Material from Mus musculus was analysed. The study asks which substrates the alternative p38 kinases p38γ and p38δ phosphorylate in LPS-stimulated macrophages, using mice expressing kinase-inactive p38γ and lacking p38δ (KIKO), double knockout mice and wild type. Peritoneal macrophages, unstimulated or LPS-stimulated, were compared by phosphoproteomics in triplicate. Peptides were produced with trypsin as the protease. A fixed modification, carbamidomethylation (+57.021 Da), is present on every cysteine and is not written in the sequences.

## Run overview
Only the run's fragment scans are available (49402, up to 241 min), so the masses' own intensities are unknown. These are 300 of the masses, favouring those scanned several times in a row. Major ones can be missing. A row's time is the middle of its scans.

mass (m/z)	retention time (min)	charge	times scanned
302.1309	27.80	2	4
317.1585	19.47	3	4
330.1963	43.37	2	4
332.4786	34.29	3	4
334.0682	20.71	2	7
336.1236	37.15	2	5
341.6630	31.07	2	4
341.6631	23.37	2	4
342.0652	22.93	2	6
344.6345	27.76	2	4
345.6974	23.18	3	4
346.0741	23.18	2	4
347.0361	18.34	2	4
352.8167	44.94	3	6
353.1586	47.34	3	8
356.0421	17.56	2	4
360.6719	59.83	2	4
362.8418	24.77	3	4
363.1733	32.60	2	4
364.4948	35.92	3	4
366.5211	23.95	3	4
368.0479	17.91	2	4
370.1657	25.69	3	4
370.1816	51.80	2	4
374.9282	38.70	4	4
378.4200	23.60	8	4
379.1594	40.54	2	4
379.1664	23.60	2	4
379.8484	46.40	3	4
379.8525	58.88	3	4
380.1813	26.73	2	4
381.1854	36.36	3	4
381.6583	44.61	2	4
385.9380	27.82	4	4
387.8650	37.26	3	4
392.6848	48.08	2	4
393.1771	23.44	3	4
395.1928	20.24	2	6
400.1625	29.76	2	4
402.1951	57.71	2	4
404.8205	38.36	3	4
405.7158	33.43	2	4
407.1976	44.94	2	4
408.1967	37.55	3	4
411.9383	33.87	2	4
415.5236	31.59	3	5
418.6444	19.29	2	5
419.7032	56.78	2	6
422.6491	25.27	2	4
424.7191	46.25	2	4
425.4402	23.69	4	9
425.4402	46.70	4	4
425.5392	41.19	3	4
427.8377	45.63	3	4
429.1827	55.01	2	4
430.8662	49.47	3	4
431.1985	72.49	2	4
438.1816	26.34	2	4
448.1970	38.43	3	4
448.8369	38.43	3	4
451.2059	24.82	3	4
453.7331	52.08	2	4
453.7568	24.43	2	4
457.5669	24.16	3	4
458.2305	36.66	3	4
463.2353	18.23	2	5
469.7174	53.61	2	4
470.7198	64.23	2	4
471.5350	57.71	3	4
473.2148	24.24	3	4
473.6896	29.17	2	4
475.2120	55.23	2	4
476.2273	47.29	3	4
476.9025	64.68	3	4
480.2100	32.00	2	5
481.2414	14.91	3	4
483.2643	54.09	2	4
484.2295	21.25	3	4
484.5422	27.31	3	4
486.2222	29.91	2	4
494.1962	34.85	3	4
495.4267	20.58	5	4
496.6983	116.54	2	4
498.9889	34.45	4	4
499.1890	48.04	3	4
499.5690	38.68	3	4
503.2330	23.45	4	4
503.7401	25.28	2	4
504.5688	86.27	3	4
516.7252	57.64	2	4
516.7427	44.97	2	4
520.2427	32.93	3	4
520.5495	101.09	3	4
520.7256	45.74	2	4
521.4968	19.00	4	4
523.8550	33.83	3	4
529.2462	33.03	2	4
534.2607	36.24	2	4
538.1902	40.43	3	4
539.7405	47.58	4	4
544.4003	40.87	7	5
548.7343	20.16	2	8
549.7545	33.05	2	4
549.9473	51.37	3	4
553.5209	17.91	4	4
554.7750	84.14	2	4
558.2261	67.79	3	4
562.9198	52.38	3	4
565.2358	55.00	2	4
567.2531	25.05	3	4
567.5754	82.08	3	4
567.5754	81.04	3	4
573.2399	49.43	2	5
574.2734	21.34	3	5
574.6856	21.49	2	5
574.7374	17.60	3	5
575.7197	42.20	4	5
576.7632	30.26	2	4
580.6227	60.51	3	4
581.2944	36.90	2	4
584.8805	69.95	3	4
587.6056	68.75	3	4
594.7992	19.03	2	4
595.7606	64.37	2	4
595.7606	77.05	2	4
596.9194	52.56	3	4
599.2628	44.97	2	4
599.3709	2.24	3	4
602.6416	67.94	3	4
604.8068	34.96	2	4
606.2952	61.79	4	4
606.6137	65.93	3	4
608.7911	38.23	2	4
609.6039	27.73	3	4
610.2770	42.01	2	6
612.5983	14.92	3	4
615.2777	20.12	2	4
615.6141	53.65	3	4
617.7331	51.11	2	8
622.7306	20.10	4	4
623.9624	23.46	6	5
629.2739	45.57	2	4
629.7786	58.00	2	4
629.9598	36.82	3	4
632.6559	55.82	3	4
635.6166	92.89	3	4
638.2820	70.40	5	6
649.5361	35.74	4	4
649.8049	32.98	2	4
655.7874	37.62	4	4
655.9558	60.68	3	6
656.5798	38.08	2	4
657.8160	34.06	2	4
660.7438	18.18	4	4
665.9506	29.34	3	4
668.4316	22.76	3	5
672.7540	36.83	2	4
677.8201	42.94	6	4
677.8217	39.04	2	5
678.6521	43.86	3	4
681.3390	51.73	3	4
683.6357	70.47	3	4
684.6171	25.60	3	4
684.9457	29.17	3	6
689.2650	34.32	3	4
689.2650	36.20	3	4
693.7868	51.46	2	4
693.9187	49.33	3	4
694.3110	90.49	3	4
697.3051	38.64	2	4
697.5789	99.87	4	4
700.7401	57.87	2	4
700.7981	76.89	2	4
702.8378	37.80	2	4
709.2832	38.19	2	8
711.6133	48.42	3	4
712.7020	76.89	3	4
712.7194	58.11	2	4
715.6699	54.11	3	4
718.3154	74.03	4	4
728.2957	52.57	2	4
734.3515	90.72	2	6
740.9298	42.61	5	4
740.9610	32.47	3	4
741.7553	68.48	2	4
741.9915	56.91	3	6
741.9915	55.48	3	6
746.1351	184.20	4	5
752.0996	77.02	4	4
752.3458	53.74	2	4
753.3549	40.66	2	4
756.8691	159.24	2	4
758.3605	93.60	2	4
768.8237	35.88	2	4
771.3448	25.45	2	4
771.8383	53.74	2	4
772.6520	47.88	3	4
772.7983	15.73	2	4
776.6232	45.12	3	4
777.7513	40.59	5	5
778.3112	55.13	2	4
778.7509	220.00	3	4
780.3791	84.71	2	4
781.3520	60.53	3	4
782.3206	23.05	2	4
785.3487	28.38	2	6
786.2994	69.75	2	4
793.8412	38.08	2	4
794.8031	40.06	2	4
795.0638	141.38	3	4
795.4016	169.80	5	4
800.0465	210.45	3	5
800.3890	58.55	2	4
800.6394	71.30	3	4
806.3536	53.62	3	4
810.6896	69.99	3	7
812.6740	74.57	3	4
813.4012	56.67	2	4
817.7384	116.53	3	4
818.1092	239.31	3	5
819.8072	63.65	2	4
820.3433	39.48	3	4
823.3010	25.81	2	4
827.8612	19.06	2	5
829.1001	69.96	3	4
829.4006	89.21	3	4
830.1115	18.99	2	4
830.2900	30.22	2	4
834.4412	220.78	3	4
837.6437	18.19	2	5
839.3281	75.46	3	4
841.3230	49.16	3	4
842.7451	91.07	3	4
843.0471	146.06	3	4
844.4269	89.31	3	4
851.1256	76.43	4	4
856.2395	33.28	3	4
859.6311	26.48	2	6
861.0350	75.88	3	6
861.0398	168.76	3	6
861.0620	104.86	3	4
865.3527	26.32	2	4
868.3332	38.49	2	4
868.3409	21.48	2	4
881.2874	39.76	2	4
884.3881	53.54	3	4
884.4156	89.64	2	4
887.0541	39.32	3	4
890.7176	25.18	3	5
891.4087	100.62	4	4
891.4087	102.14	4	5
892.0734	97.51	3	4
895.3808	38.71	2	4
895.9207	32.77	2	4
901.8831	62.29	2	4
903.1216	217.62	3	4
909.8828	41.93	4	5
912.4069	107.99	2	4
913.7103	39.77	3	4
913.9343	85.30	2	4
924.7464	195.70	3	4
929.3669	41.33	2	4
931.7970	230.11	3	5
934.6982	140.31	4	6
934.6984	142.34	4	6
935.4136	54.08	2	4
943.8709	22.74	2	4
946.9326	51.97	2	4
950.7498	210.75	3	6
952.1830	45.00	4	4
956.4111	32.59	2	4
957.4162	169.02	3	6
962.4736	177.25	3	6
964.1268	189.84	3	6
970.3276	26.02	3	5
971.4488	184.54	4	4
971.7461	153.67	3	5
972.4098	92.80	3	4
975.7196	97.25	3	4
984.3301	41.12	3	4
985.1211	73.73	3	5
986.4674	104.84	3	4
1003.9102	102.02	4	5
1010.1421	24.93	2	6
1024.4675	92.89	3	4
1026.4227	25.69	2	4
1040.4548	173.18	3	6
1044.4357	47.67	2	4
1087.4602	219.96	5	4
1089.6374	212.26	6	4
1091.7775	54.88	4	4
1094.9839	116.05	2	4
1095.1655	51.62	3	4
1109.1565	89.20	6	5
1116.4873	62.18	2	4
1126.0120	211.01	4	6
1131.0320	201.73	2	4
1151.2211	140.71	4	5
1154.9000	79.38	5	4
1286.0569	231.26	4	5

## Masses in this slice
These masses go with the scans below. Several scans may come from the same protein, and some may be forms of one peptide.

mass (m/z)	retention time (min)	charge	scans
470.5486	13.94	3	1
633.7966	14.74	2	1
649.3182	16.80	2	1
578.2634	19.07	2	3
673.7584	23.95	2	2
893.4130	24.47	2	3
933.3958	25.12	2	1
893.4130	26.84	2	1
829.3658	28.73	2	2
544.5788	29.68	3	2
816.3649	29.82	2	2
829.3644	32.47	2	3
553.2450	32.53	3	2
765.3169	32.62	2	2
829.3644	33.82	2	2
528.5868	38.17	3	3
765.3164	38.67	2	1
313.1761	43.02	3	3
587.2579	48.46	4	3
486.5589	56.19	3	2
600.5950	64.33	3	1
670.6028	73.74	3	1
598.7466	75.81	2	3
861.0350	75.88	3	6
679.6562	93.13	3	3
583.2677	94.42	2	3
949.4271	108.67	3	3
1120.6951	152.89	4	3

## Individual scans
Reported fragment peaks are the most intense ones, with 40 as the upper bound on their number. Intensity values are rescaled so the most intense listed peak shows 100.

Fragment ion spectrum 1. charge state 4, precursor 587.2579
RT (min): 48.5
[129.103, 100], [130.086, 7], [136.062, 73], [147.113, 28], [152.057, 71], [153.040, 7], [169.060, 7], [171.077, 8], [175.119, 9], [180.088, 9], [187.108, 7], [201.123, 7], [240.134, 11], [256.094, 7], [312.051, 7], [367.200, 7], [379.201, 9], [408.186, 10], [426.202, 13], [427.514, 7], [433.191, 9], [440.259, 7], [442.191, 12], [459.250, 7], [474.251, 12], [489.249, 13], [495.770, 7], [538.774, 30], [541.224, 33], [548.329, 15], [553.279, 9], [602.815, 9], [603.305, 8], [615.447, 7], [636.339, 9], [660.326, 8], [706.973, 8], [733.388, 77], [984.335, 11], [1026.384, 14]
Assignments:
129.10  y1-H2O
733.39  y6
541.22  b5-H2O
147.11  y1
426.20  b4-H2O
379.20  y3
602.82  y10++
553.28  y9++
636.34  y5
660.33  y11++
130.09  y1-NH3
169.06  b2-H2O
495.77  y8++
367.20  y6++
Likeliest peptide: EGKEDEAS[Phospho]TDVDEKPKETMK
Certainty: likely
Alternative assignments: EGKEDEAST[Phospho]DVDEKPKETMK - long shot
Positional isomers that this scan does not fully resolve.
From: Monocarboxylate transporter 1 (Slc16a1, P53986)

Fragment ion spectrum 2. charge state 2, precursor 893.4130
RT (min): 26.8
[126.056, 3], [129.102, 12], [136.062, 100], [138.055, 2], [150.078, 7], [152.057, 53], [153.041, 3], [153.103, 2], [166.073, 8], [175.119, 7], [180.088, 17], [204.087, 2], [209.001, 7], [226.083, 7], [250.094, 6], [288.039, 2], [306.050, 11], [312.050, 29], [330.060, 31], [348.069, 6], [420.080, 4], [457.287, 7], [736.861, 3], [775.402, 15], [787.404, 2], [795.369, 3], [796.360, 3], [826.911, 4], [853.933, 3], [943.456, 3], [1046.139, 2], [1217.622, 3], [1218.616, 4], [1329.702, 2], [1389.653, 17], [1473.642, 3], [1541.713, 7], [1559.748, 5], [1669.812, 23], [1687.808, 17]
Assignments:
1389.65  y14
775.40  y8
129.10  y1-H2O
1541.71  b16-H3PO4
457.29  y4
1559.75  y16-H3PO4
1218.62  y12 M+1
1217.62  y12
736.86  y15-H3PO4++
Likeliest peptide: KST[Phospho]GDSQNLGSSSPGRK
Certainty: likely
Alternative assignments: KS[Phospho]TGDSQNLGSSSPGRK - long shot
Positional isomers that this scan does not fully resolve.
From: Growth arrest-specific protein 7 (Gas7, Q60780)

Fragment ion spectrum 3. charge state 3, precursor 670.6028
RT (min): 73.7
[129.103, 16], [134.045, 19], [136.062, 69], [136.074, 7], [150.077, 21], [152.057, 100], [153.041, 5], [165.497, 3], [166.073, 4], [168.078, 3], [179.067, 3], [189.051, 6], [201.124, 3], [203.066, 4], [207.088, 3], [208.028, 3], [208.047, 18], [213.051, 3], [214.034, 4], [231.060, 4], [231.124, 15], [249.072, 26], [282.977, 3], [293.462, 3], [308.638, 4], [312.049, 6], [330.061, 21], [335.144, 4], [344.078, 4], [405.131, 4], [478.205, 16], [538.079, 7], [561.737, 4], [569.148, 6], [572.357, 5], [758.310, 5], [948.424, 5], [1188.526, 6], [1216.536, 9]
Assignments:
249.07  y2
134.05  y1
478.21  b4-H2O
1216.54  b11
136.07  immonium Y
1188.53  a11
231.06  b2
203.07  a2
213.05  b2-H2O
Likeliest peptide: DDKHGSYENAVHS[Phospho]GALDD
Certainty: toss-up
Alternative assignments: DDKHGSY[Phospho]ENAVHSGALDD - long shot
Positional isomers that this scan does not fully resolve.
From: T-complex protein 1 subunit alpha (Tcp1, P11983), if the peptide is right

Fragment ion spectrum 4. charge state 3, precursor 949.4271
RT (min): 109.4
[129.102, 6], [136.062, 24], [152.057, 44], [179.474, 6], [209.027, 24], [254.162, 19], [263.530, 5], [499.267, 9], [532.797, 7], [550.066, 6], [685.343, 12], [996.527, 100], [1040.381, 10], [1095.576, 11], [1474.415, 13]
Assignments:
996.53  y8
254.16  b2
685.34  y5-H2O
1095.58  y9
1040.38  b9-H3PO4
Likeliest peptide: RPNEDS[Phospho]DEDEEKGAVVPPVHDIYR
Certainty: toss-up
From: Cleavage stimulation factor subunit 3 (Cstf3, Q99LI7), if the peptide is right

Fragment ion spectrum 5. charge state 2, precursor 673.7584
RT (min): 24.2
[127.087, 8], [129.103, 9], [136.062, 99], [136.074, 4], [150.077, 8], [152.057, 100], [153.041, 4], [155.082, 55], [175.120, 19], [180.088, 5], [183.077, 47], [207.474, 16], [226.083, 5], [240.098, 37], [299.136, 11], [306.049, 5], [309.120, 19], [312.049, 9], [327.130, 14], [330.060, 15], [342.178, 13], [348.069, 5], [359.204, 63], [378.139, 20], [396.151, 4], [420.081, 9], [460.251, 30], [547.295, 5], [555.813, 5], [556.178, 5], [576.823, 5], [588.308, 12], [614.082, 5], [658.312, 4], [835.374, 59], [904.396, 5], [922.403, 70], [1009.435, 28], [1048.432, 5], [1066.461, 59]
Assignments:
922.40  y8
359.20  y3
835.37  y7
1066.46  y10
183.08  b2-H3PO4
240.10  b3-H3PO4
460.25  y4
1009.44  y9
175.12  y1
327.13  b4-H3PO4
342.18  y3-NH3
588.31  y5
904.40  y8-H2O
658.31  y6-NH3
Likeliest peptide: [Acetyl]-S[Phospho]AGSSCSQTPSR
Certainty: near certain
From: Eukaryotic translation initiation factor 4E-binding protein 1 (Eif4ebp1, Q60876)

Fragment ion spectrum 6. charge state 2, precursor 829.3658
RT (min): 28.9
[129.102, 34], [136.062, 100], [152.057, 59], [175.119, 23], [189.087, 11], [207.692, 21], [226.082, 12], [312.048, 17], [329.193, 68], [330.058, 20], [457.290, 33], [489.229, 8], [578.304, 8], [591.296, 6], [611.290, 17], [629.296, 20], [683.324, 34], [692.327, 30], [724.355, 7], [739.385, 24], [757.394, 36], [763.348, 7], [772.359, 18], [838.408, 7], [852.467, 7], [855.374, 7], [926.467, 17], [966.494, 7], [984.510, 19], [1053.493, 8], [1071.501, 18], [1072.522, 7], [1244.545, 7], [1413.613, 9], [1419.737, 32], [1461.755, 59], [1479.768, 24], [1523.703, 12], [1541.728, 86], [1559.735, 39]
Assignments:
757.39  y8-H3PO4
129.10  y1-H2O
457.29  y4
984.51  y10-H3PO4
189.09  b2
1413.61  b15-H3PO4
855.37  y8
Likeliest peptide: STGDSQNLGSSS[Phospho]PGRK
Certainty: toss-up
Alternative assignments: STGDSQNLGS[Phospho]SSPGRK - long shot; STGDSQNLGSS[Phospho]SPGRK - long shot; KSTGDS[Phospho]QNLGSSSPGR - long shot
From: Growth arrest-specific protein 7 (Gas7, Q60780), if the peptide is right

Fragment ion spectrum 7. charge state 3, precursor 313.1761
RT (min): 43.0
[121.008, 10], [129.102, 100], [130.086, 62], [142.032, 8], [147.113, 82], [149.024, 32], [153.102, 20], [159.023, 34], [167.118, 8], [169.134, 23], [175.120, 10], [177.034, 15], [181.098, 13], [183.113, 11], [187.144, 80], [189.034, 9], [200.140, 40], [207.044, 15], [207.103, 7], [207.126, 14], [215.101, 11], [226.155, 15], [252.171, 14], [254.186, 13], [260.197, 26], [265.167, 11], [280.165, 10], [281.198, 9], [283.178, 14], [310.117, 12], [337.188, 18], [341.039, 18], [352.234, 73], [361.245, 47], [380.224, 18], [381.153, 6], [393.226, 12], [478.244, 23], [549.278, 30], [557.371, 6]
Assignments:
129.10  y1-H2O
147.11  y1
130.09  y1-NH3
361.25  y3
200.14  b2
260.20  y2
283.18  b3-H3PO4
183.11  b2-NH3
557.37  y5
381.15  b3
Likeliest peptide: AKT[Phospho]PVTLK
Certainty: near certain
From: Lamina-associated polypeptide 2, isoforms beta/delta/epsilon/gamma (Tmpo, Q61029)

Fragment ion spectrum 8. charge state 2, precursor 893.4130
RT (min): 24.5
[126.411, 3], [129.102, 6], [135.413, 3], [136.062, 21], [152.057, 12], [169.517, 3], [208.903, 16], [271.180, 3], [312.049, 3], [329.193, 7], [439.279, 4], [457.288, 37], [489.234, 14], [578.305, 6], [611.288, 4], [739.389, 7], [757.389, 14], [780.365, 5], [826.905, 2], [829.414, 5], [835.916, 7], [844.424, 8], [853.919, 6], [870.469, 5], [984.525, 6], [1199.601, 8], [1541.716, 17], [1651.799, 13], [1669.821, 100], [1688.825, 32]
Assignments:
457.29  y4
1541.72  b16-H3PO4
757.39  y8-H3PO4
489.23  b5
844.42  precursor-H3PO4++
1199.60  y12-H3PO4
984.53  y10-H3PO4
129.10  y1-H2O
870.47  y9-H3PO4
780.37  y16-H3PO4++
439.28  y4-H2O
Likeliest peptide: KSTGDSQNLGSSS[Phospho]PGRK
Certainty: likely
Alternative assignments: KSTGDSQNLGS[Phospho]SSPGRK - long shot
Positional isomers that this scan does not fully resolve.
From: Growth arrest-specific protein 7 (Gas7, Q60780)

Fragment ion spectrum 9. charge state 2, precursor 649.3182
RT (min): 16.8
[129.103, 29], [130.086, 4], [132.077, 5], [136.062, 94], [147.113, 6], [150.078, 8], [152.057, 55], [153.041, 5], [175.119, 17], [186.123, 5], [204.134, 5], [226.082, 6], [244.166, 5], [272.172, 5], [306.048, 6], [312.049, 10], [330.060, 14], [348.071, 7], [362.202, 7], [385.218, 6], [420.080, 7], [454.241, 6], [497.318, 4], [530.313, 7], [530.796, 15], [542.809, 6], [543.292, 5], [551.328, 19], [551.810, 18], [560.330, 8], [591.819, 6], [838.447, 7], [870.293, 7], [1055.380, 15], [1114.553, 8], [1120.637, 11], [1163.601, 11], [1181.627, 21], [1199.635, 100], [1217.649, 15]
Assignments:
129.10  y1-H2O
838.45  b8-H3PO4
362.20  y4
385.22  b3
147.11  y1
454.24  b4-H3PO4
204.13  y2
186.12  y2-H2O
130.09  y1-NH3
Likeliest peptide: IRDS[Phospho]AGQKGTGK
Certainty: very likely
From: 6-phosphogluconate dehydrogenase, decarboxylating (Pgd, Q9DCD0)

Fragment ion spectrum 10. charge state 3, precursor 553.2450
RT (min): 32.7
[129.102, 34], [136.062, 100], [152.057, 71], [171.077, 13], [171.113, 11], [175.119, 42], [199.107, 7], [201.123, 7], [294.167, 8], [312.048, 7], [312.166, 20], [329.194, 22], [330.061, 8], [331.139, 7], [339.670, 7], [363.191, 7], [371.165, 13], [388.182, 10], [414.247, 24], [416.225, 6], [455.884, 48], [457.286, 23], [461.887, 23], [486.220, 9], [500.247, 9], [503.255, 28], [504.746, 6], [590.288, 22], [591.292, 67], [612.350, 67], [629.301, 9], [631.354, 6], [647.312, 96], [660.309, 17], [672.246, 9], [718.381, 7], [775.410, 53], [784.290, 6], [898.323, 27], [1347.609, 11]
Assignments:
647.31  y7
175.12  y1
503.26  y5
898.32  b8
329.19  y3
590.29  y6
312.17  y3-NH3
629.30  y7-H2O
199.11  b2-NH3
416.23  y4
784.29  b7
Likeliest peptide: KSTGDS[Phospho]QNLGSSSPGR
Certainty: toss-up
Alternative assignments: KS[Phospho]TGDSQNLGSSSPGR - long shot; KST[Phospho]GDSQNLGSSSPGR - long shot
Positional isomers that this scan does not fully resolve.
From: Growth arrest-specific protein 7 (Gas7, Q60780)

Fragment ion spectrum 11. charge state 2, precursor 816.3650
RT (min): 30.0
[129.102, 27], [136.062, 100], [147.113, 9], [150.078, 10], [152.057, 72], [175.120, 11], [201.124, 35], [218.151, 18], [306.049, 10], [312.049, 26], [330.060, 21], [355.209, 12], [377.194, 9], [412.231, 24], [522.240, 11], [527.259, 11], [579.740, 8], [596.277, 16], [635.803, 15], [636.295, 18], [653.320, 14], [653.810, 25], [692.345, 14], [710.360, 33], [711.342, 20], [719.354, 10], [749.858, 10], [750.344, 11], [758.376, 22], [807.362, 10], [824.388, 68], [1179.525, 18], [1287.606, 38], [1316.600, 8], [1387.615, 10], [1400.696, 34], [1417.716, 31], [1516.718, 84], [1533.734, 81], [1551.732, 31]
Assignments:
824.39  b8-H3PO4
201.12  a2
710.36  y7
129.10  y1-H2O
412.23  y4
218.15  y2
596.28  y6-NH3
692.35  y7-H2O
653.32  y13-H3PO4++
355.21  y3
527.26  internal-PGRES
750.34  y14-NH3++
807.36  precursor-H2O++
147.11  y1
1316.60  b13-H3PO4
Likeliest peptide: DIPGRESS[Phospho]PSNGHAK
Certainty: likely
Alternative assignments: DIPGRES[Phospho]SPSNGHAK - long shot
Positional isomers that this scan does not fully resolve.
From: Endonuclease/exonuclease/phosphatase family domain-containing protein 1 (Eepd1, Q3TGW2)

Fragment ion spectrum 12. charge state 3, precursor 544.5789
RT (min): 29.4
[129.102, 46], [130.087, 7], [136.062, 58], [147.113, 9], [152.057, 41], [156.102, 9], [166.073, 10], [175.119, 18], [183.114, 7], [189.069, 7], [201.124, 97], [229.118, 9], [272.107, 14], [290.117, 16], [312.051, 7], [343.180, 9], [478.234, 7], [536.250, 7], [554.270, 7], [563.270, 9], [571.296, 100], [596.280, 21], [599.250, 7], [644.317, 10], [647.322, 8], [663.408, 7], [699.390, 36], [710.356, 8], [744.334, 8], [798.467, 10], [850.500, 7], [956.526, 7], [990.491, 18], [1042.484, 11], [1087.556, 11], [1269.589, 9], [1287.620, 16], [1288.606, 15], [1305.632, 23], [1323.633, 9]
Assignments:
201.12  a2
129.10  y1-H2O
1305.63  y13-H3PO4
596.28  y6-NH3
229.12  b2
147.11  y1
710.36  y7
130.09  y1-NH3
Likeliest peptide: DIPGRESS[Phospho]PSNGHAK
Certainty: toss-up
Alternative assignments: DIPGRES[Phospho]SPSNGHAK - long shot
Positional isomers that this scan does not fully resolve.
From: Endonuclease/exonuclease/phosphatase family domain-containing protein 1 (Eepd1, Q3TGW2), if the peptide is right

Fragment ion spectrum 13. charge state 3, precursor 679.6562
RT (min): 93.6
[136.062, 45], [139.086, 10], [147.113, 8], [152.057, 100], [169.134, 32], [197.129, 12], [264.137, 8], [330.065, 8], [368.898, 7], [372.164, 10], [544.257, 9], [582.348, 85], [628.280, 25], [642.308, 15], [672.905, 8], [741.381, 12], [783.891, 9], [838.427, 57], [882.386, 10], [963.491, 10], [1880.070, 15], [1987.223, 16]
Assignments:
838.43  y8
628.28  b5
642.31  y6
741.38  y7
372.16  b3
147.11  y1
Likeliest peptide: YAHQQPPS[Phospho]PLPVYSSSAK
Certainty: very likely
From: Paxillin (Pxn, Q8VI36)

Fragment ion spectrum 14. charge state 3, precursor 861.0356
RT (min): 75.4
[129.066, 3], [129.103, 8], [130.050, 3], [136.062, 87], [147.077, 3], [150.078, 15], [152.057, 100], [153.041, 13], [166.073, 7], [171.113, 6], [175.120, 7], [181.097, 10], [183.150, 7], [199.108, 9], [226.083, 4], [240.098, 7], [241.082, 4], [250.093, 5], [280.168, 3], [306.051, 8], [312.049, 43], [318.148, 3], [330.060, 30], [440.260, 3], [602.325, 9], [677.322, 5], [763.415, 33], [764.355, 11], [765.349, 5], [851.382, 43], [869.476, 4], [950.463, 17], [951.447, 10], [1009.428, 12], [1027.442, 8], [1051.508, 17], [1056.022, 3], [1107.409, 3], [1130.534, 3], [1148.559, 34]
Assignments:
851.38  y8
1148.56  y11
950.46  y9
1051.51  y10
764.36  y7
175.12  y1
240.10  b2-H2O
677.32  y6
241.08  b2-NH3
1130.53  y11-H2O
Likeliest peptide: EQGT[Phospho]ESRSST[Phospho]PLPTVSSSAENTR
Certainty: long shot
Alternative assignments: EQGTES[Phospho]RSST[Phospho]PLPTVSSSAENTR - long shot; EQGTESRSS[Phospho]T[Phospho]PLPTVSSSAENTR - long shot; EQGTESRS[Phospho]ST[Phospho]PLPTVSSSAENTR - long shot
Positional isomers that this scan does not fully resolve.
From: Lamina-associated polypeptide 2, isoforms beta/delta/epsilon/gamma (Tmpo, Q61029), if the peptide is right

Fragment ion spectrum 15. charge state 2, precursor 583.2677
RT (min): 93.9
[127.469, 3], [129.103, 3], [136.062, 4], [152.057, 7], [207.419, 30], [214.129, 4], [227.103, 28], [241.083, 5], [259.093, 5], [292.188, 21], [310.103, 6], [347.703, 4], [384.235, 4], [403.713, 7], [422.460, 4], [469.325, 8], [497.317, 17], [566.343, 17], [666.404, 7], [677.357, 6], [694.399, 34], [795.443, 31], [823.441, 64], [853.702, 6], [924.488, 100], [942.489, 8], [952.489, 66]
Assignments:
952.49  b9-H3PO4
823.44  b8-H3PO4
694.40  b7-H3PO4
227.10  y2-H2O
497.32  b5
566.34  b6-H3PO4
469.33  a5
241.08  internal-EE-H2O
259.09  internal-EE
347.70  b7-H3PO4++
214.13  b2
384.24  b4
Likeliest peptide: GRLGLS[Phospho]QEEP
Certainty: near certain
From: Maspardin (Spg21, Q9CQC8)

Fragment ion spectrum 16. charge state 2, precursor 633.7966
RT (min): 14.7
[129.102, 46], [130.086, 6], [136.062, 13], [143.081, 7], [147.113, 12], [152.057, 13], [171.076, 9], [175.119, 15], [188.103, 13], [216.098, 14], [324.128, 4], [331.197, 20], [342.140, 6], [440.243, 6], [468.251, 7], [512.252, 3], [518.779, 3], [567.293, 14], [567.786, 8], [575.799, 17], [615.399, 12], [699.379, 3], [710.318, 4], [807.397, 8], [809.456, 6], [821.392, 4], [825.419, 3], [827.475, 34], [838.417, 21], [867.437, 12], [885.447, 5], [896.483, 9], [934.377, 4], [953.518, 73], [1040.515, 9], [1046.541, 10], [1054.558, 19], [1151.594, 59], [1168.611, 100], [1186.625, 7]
Assignments:
953.52  y9-H3PO4
129.10  y1-H2O
827.48  y7
838.42  b8-H3PO4
331.20  y3
1054.56  y10-H3PO4
216.10  b2
188.10  a2
147.11  y1
615.40  y5
130.09  y1-NH3
342.14  b4-H3PO4
710.32  b7-H3PO4
Likeliest peptide: NTGS[Phospho]PDRKPSK
Certainty: near certain
From: Tyrosine-protein kinase BAZ1B (Baz1b, Q9Z277)

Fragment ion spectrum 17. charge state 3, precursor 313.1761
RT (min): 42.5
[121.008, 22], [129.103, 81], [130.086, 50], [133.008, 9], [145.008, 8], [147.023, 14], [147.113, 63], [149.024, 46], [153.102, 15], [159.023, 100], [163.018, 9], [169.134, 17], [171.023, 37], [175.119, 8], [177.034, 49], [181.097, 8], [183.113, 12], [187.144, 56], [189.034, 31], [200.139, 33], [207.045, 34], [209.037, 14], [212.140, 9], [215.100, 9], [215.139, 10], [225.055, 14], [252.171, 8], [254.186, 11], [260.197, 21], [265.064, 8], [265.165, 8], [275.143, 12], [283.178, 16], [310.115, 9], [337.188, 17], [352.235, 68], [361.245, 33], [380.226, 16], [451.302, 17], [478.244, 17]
Same precursor as scan 7 and at about the same time. Shared peaks include that scan's b2, y1, y2 and y3.
Assignments:
129.10  y1-H2O
147.11  y1
130.09  y1-NH3
200.14  b2
361.25  y3
260.20  y2
380.23  b4-H3PO4
283.18  b3-H3PO4
183.11  b2-NH3
Likeliest peptide: AKT[Phospho]PVTLK
Certainty: near certain
From: Lamina-associated polypeptide 2, isoforms beta/delta/epsilon/gamma (Tmpo, Q61029)

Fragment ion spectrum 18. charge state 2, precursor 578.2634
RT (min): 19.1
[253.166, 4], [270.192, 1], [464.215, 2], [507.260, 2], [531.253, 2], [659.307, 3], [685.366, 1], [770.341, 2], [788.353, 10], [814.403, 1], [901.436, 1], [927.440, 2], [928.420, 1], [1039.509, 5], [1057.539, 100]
Assignments:
788.35  y7-H3PO4
253.17  b2-NH3
659.31  y6-H3PO4
531.25  y5-H3PO4
270.19  b2
814.40  b7
685.37  b6
Likeliest peptide: LREQGTES[Phospho]R
Certainty: near certain
From: Lamina-associated polypeptide 2, isoforms beta/delta/epsilon/gamma (Tmpo, Q61029)

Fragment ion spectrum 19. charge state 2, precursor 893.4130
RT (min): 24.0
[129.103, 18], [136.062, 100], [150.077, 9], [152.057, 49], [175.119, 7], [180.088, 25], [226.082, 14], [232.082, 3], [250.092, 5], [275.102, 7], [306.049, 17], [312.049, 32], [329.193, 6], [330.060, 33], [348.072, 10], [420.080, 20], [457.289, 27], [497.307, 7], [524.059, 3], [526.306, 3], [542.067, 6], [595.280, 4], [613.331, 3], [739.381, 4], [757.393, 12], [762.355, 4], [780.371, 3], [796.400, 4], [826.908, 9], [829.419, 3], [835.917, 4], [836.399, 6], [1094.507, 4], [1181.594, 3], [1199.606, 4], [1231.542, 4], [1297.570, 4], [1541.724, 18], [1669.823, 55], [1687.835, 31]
Assignments:
457.29  y4
129.10  y1-H2O
1541.72  b16-H3PO4
757.39  y8-H3PO4
1199.61  y12-H3PO4
1231.54  b13-H3PO4
1297.57  y12
780.37  y16-H3PO4++
613.33  y6-H3PO4
526.31  y5-H3PO4
Likeliest peptide: KSTGDSQNLGSSS[Phospho]PGRK
Certainty: very likely
From: Growth arrest-specific protein 7 (Gas7, Q60780)

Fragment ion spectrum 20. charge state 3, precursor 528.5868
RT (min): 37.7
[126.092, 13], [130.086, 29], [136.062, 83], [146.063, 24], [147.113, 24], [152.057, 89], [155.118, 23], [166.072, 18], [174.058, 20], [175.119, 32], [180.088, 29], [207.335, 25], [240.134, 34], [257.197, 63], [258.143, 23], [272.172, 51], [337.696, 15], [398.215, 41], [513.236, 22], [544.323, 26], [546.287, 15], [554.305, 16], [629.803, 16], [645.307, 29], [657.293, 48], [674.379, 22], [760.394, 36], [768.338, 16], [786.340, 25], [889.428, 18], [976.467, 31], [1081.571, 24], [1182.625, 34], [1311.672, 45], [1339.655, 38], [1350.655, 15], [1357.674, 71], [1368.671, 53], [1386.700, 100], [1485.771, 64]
Assignments:
1386.70  y11-H3PO4
1339.66  b11-H3PO4
130.09  y1-NH3
1081.57  b9-H3PO4
147.11  y1
258.14  y2-H2O
674.38  y5
554.31  b5-H3PO4
337.70  y5++
Likeliest peptide: VTRS[Phospho]QEELREEK
Certainty: toss-up
Alternative assignments: VT[Phospho]RSQEELREEK - long shot
Positional isomers that this scan does not fully resolve.
From: Afadin (Afdn, Q9QZQ1)

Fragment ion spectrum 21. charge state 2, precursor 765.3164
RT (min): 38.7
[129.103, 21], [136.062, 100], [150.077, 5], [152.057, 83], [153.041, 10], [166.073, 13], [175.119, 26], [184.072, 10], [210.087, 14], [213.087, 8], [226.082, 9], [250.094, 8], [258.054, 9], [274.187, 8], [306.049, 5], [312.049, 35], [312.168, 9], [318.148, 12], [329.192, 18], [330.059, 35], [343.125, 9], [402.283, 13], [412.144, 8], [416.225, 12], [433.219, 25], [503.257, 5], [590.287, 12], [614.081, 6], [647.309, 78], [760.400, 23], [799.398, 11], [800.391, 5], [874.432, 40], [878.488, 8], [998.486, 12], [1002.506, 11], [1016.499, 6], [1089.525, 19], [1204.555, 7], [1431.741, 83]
Assignments:
647.31  y7
874.43  y9
175.12  y1
760.40  y8
1089.53  y11
329.19  y3
590.29  y6
416.23  y4
1002.51  y10
343.13  b4-H3PO4
312.17  y3-NH3
1204.56  y12
503.26  y5
Likeliest peptide: S[Phospho]TGDSQNLGSSSPGR
Certainty: toss-up
Alternative assignments: ST[Phospho]GDSQNLGSSSPGR - toss-up
Positional isomers that this scan does not fully resolve.
From: Growth arrest-specific protein 7 (Gas7, Q60780)

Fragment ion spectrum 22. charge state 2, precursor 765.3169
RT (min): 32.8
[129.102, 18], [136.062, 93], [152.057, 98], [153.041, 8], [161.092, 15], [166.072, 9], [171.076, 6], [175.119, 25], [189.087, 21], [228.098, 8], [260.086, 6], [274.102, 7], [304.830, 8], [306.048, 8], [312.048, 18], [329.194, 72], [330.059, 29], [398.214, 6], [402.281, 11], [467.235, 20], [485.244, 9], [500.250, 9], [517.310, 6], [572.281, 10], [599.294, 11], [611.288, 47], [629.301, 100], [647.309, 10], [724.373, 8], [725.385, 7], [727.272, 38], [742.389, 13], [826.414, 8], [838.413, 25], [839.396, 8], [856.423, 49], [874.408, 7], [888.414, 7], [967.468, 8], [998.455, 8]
Assignments:
629.30  y7-H3PO4
329.19  y3
856.42  y9-H3PO4
727.27  y7
175.12  y1
189.09  b2
161.09  a2
742.39  y8-H3PO4
572.28  y6-H3PO4
485.24  y5-H3PO4
228.10  b3-H2O
274.10  internal-TGD
260.09  internal-GDS
171.08  b2-H2O
398.21  y4-H3PO4
Likeliest peptide: STGDSQNLGSSS[Phospho]PGR
Certainty: very likely
From: Growth arrest-specific protein 7 (Gas7, Q60780)

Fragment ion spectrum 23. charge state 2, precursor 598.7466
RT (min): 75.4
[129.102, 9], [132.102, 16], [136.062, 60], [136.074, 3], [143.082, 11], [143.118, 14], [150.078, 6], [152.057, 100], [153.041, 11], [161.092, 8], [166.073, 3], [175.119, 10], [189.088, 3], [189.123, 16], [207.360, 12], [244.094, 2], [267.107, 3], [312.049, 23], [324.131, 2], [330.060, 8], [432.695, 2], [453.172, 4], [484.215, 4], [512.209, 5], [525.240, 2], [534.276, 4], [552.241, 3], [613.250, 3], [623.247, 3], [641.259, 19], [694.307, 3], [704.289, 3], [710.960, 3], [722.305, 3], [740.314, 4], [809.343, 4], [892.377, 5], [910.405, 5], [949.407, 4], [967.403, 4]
Assignments:
641.26  b6
132.10  y1
189.12  y2
161.09  a2
910.41  b9-H3PO4
512.21  b5
453.17  internal-GEHE
484.22  b10-H3PO4++
809.34  b8-H3PO4
740.31  b7
967.40  b10-H3PO4
722.31  b7-H2O
623.25  b6-H2O
189.09  b2
324.13  internal-GEH
Likeliest peptide: STGEHEVS[Phospho]TGL
Certainty: very likely
Alternative assignments: STGEHEVST[Phospho]GL - long shot
Positional isomers that this scan does not fully resolve.
From: C-C chemokine receptor type 5 (Ccr5, P51682)

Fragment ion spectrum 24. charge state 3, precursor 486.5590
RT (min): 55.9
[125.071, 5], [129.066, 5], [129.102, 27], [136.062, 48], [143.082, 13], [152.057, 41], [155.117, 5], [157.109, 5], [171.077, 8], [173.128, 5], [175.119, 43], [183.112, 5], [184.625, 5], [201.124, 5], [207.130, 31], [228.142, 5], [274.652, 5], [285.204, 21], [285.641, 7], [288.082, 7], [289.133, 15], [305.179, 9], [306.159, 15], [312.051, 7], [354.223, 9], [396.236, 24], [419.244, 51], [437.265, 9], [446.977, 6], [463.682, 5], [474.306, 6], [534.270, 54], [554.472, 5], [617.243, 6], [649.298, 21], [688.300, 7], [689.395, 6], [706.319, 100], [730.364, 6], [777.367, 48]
Assignments:
706.32  y6
534.27  y4
419.24  y3
175.12  y1
285.20  b2
649.30  y5
289.13  y2-NH3
306.16  y2
354.22  b3-H3PO4
288.08  internal-GDD
228.14  b4-H3PO4++
157.11  y1-H2O
129.07  internal-AG
Likeliest peptide: RKS[Phospho]TQAGDDLMR
Certainty: likely
Alternative assignments: RKST[Phospho]QAGDDLMR - long shot
Positional isomers that this scan does not fully resolve.
From: Growth arrest-specific protein 7 (Gas7, Q60780)

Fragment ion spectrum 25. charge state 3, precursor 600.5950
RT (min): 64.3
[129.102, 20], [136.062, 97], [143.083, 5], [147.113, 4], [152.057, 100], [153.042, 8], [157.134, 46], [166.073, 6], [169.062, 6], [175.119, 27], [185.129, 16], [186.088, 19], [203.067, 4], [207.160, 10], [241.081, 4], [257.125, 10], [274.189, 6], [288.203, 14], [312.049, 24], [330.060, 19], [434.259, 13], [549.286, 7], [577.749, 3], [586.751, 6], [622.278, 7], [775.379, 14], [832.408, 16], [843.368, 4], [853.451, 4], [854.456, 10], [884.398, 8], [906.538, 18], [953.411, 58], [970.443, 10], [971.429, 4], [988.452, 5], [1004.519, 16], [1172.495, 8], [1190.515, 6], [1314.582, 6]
Assignments:
157.13  a2
175.12  y1
832.41  y7
185.13  b2
775.38  y6
434.26  y3
257.13  internal-GQA
549.29  y4
1190.52  y11-H3PO4
988.45  y9-H3PO4
Likeliest peptide: ALGQAASDSS[Phospho]GPEDMKR
Certainty: toss-up
Alternative assignments: ALGQAASDS[Phospho]SGPEDMKR - toss-up; ALGQAAS[Phospho]DSSGPEDMKR - long shot
Positional isomers that this scan does not fully resolve.
From: BOS complex subunit NOMO1 (Nomo1, Q6GQT9)

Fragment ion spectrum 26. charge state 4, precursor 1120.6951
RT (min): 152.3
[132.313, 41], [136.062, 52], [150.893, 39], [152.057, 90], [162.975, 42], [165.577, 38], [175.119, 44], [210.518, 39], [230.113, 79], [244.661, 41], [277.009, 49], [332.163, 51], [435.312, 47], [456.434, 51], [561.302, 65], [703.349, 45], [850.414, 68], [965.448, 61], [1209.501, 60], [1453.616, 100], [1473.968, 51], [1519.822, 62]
Assignments:
1453.62  y13
230.11  b2
850.41  y8
561.30  y5
965.45  y9
1209.50  y11
175.12  y1
Likeliest peptide: TQTY[Phospho]PTDWSDDESNNPFSSTDANGDSNPFDEDTTSGTEVR
Certainty: long shot
Alternative assignments: TQTYPTDWS[Phospho]DDESNNPFSSTDANGDSNPFDEDTTSGTEVR - long shot; TQT[Phospho]YPTDWSDDESNNPFSSTDANGDSNPFDEDTTSGTEVR - long shot; TQTYPTDWSDDES[Phospho]NNPFSSTDANGDSNPFDEDTTSGTEVR - long shot
Positional isomers that this scan does not fully resolve.
From: Protein kinase C and casein kinase substrate in neurons protein 2 (Pacsin2, Q9WVE8), if the peptide is right

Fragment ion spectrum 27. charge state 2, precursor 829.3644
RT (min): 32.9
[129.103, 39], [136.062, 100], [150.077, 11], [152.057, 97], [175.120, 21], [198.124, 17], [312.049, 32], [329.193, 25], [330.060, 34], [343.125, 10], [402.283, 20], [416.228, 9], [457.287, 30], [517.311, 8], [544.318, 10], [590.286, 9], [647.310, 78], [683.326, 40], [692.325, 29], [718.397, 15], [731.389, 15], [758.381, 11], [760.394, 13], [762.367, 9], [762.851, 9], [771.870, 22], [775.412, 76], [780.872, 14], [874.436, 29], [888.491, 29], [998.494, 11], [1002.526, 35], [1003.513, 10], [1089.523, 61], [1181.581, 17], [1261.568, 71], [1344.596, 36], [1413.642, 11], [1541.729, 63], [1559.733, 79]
Assignments:
647.31  y7
1261.57  y13
1089.52  y11
1344.60  y14-H2O
874.44  y9
329.19  y3
175.12  y1
198.12  b2-H3PO4
760.39  y8
590.29  y6
416.23  y4
Likeliest peptide: KS[Phospho]TGDSQNLGSSSPGR
Certainty: toss-up
Alternative assignments: KST[Phospho]GDSQNLGSSSPGR - toss-up
Positional isomers that this scan does not fully resolve.
From: Growth arrest-specific protein 7 (Gas7, Q60780)

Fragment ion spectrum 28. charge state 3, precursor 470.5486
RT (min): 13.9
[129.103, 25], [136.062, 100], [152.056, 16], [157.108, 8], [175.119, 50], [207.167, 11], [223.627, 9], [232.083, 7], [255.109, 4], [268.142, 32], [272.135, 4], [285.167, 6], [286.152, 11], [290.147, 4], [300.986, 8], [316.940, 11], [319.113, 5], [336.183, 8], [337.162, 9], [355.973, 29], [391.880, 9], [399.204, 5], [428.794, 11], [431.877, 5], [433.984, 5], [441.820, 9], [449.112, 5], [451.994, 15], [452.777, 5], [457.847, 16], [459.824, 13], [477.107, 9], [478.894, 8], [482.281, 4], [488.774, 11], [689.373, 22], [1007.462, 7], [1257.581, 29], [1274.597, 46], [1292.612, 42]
Assignments: no assignments
Likeliest peptide: none found

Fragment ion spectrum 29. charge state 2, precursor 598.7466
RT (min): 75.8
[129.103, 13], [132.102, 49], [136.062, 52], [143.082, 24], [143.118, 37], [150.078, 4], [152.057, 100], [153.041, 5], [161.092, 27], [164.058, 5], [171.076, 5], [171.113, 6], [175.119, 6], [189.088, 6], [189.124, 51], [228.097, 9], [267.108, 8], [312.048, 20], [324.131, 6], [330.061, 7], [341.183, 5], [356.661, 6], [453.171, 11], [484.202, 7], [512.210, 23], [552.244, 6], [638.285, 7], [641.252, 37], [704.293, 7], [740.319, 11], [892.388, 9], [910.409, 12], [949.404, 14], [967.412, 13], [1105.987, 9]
Same precursor as scan 23 and at about the same time. Recurring here: that scan's b2, b5, b6, b7, y1 and y2.
Assignments:
189.12  y2
132.10  y1
641.25  b6
161.09  a2
512.21  b5
967.41  b10-H3PO4
453.17  internal-GEHE
740.32  b7
228.10  b3-H2O
267.11  internal-EH
189.09  b2
324.13  internal-GEH
171.11  y2-H2O
171.08  b2-H2O
Likeliest peptide: STGEHEVS[Phospho]TGL
Certainty: very likely
Alternative assignments: STGEHEVST[Phospho]GL - long shot
Positional isomers that this scan does not fully resolve.
From: C-C chemokine receptor type 5 (Ccr5, P51682)

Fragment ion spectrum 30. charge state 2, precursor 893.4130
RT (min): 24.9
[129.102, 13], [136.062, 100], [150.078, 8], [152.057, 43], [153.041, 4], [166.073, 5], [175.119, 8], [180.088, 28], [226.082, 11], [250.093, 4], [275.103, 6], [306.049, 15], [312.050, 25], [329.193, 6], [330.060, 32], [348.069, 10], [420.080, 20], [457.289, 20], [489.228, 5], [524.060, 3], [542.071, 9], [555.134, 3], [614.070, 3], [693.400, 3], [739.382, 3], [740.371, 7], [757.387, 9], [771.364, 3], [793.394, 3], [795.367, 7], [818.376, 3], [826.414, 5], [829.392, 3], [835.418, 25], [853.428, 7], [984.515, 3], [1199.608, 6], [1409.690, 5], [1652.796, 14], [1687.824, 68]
Assignments:
457.29  y4
129.10  y1-H2O
757.39  y8-H3PO4
1199.61  y12-H3PO4
489.23  b5
984.52  y10-H3PO4
771.36  b16-H3PO4++
818.38  b8
Likeliest peptide: KSTGDSQNLGSSS[Phospho]PGRK
Certainty: likely
Alternative assignments: KSTGDSQNLGS[Phospho]SSPGRK - long shot; KSTGDSQNLGSS[Phospho]SPGRK - long shot
Positional isomers that this scan does not fully resolve.
From: Growth arrest-specific protein 7 (Gas7, Q60780)

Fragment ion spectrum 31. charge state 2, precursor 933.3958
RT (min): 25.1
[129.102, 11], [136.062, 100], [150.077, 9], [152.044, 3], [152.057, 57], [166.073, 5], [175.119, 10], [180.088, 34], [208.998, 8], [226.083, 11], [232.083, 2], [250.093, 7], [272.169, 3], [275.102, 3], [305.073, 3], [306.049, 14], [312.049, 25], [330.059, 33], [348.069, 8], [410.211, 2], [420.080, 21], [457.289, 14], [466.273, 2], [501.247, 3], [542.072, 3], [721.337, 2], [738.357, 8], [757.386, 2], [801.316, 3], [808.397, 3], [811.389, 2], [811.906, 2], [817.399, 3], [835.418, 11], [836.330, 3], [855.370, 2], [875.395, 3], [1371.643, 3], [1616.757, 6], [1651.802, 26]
Assignments:
457.29  y4
129.10  y1-H2O
1371.64  y14-H3PO4
757.39  y8-H3PO4
855.37  y8
Likeliest peptide: KS[Phospho]TGDSQNLGSSS[Phospho]PGRK
Certainty: long shot
Alternative assignments: KST[Phospho]GDSQNLGSSS[Phospho]PGRK - long shot; KSTGDS[Phospho]QNLGSSS[Phospho]PGRK - long shot
Positional isomers that this scan does not fully resolve.
From: Growth arrest-specific protein 7 (Gas7, Q60780), if the peptide is right

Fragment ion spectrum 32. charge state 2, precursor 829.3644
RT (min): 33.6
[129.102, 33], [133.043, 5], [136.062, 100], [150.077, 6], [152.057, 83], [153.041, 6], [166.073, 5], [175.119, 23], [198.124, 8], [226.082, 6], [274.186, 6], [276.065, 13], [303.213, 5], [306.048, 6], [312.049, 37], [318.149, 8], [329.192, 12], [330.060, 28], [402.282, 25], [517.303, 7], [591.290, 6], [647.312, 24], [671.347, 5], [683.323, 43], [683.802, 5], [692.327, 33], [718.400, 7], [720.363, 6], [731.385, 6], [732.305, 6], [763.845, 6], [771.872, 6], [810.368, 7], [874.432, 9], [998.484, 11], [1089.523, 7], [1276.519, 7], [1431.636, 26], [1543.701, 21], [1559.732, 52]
Assignments:
1431.64  y15-H3PO4
647.31  y7
175.12  y1
329.19  y3
874.43  y9
198.12  b2-H3PO4
1089.52  y11
Likeliest peptide: KS[Phospho]TGDSQNLGSSSPGR
Certainty: likely
Alternative assignments: KST[Phospho]GDSQNLGSSSPGR - long shot
Positional isomers that this scan does not fully resolve.
From: Growth arrest-specific protein 7 (Gas7, Q60780)

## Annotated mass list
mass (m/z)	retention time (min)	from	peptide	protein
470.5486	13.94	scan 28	not assigned	-
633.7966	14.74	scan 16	NTGS[Phospho]PDRKPSK	Baz1b
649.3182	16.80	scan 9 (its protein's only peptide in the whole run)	IRDS[Phospho]AGQKGTGK	Pgd (rests on one peptide)
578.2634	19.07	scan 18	LREQGTES[Phospho]R	Tmpo
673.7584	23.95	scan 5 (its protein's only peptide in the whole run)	[Acetyl]-S[Phospho]AGSSCSQTPSR	Eif4ebp1 (rests on one peptide)
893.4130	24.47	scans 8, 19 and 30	KSTGDSQNLGSSS[Phospho]PGRK	Gas7
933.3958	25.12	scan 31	KS[Phospho]TGDSQNLGSSS[Phospho]PGRK (only a guess)	Gas7, if the peptide is right
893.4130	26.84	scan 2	KST[Phospho]GDSQNLGSSSPGRK (site uncertain)	Gas7
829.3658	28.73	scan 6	STGDSQNLGSSS[Phospho]PGRK (uncertain)	Gas7, if the peptide is right
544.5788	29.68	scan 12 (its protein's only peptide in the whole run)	DIPGRESS[Phospho]PSNGHAK (only a guess)	Eepd1, if the peptide is right (rests on one peptide)
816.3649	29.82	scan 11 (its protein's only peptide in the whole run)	DIPGRESS[Phospho]PSNGHAK (site uncertain)	Eepd1 (rests on one peptide)
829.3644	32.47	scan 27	KS[Phospho]TGDSQNLGSSSPGR (site uncertain)	Gas7
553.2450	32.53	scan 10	KSTGDS[Phospho]QNLGSSSPGR (site uncertain)	Gas7
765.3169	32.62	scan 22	STGDSQNLGSSS[Phospho]PGR	Gas7
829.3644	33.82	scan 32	KS[Phospho]TGDSQNLGSSSPGR (site uncertain)	Gas7
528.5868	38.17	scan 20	VTRS[Phospho]QEELREEK (site uncertain)	Afdn
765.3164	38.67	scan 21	S[Phospho]TGDSQNLGSSSPGR (site uncertain)	Gas7
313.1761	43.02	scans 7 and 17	AKT[Phospho]PVTLK	Tmpo
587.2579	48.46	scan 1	EGKEDEAS[Phospho]TDVDEKPKETMK (site uncertain)	Slc16a1
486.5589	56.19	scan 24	RKS[Phospho]TQAGDDLMR (site uncertain)	Gas7
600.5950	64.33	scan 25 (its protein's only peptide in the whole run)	ALGQAASDSS[Phospho]GPEDMKR (site uncertain)	Nomo1 (rests on one peptide)
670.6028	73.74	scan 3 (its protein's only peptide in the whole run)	DDKHGSYENAVHS[Phospho]GALDD (uncertain)	Tcp1, if the peptide is right (rests on one peptide)
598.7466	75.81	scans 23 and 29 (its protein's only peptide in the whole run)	STGEHEVS[Phospho]TGL (site uncertain)	Ccr5 (rests on one peptide)
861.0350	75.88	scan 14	EQGT[Phospho]ESRSST[Phospho]PLPTVSSSAENTR (only a guess)	Tmpo, if the peptide is right
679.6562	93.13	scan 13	YAHQQPPS[Phospho]PLPVYSSSAK	Pxn
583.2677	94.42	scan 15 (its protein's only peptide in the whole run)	GRLGLS[Phospho]QEEP	Spg21 (rests on one peptide)
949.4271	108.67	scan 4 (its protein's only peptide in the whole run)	RPNEDS[Phospho]DEDEEKGAVVPPVHDIYR (uncertain)	Cstf3, if the peptide is right (rests on one peptide)
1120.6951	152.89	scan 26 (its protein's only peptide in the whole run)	TQTY[Phospho]PTDWSDDESNNPFSSTDANGDSNPFDEDTTSGTEVR (only a guess)	Pacsin2, if the peptide is right (rests on one peptide)

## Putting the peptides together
- Scans 2, 8, 10, 19, 21, 22, 24, 27, 30 and 32: 4 peptides of Growth arrest-specific protein 7 (Gas7, Q60780). These scans cover residues 96-112 and 319-330 of its 421 residues. Scans 6 and 31 may belong here too.
- Scans 7, 17 and 18: 2 peptides of Lamina-associated polypeptide 2, isoforms beta/delta/epsilon/gamma (Tmpo, Q61029). These scans cover residues 148-156 and 205-212 of its 452 residues. Scan 14 may belong here too.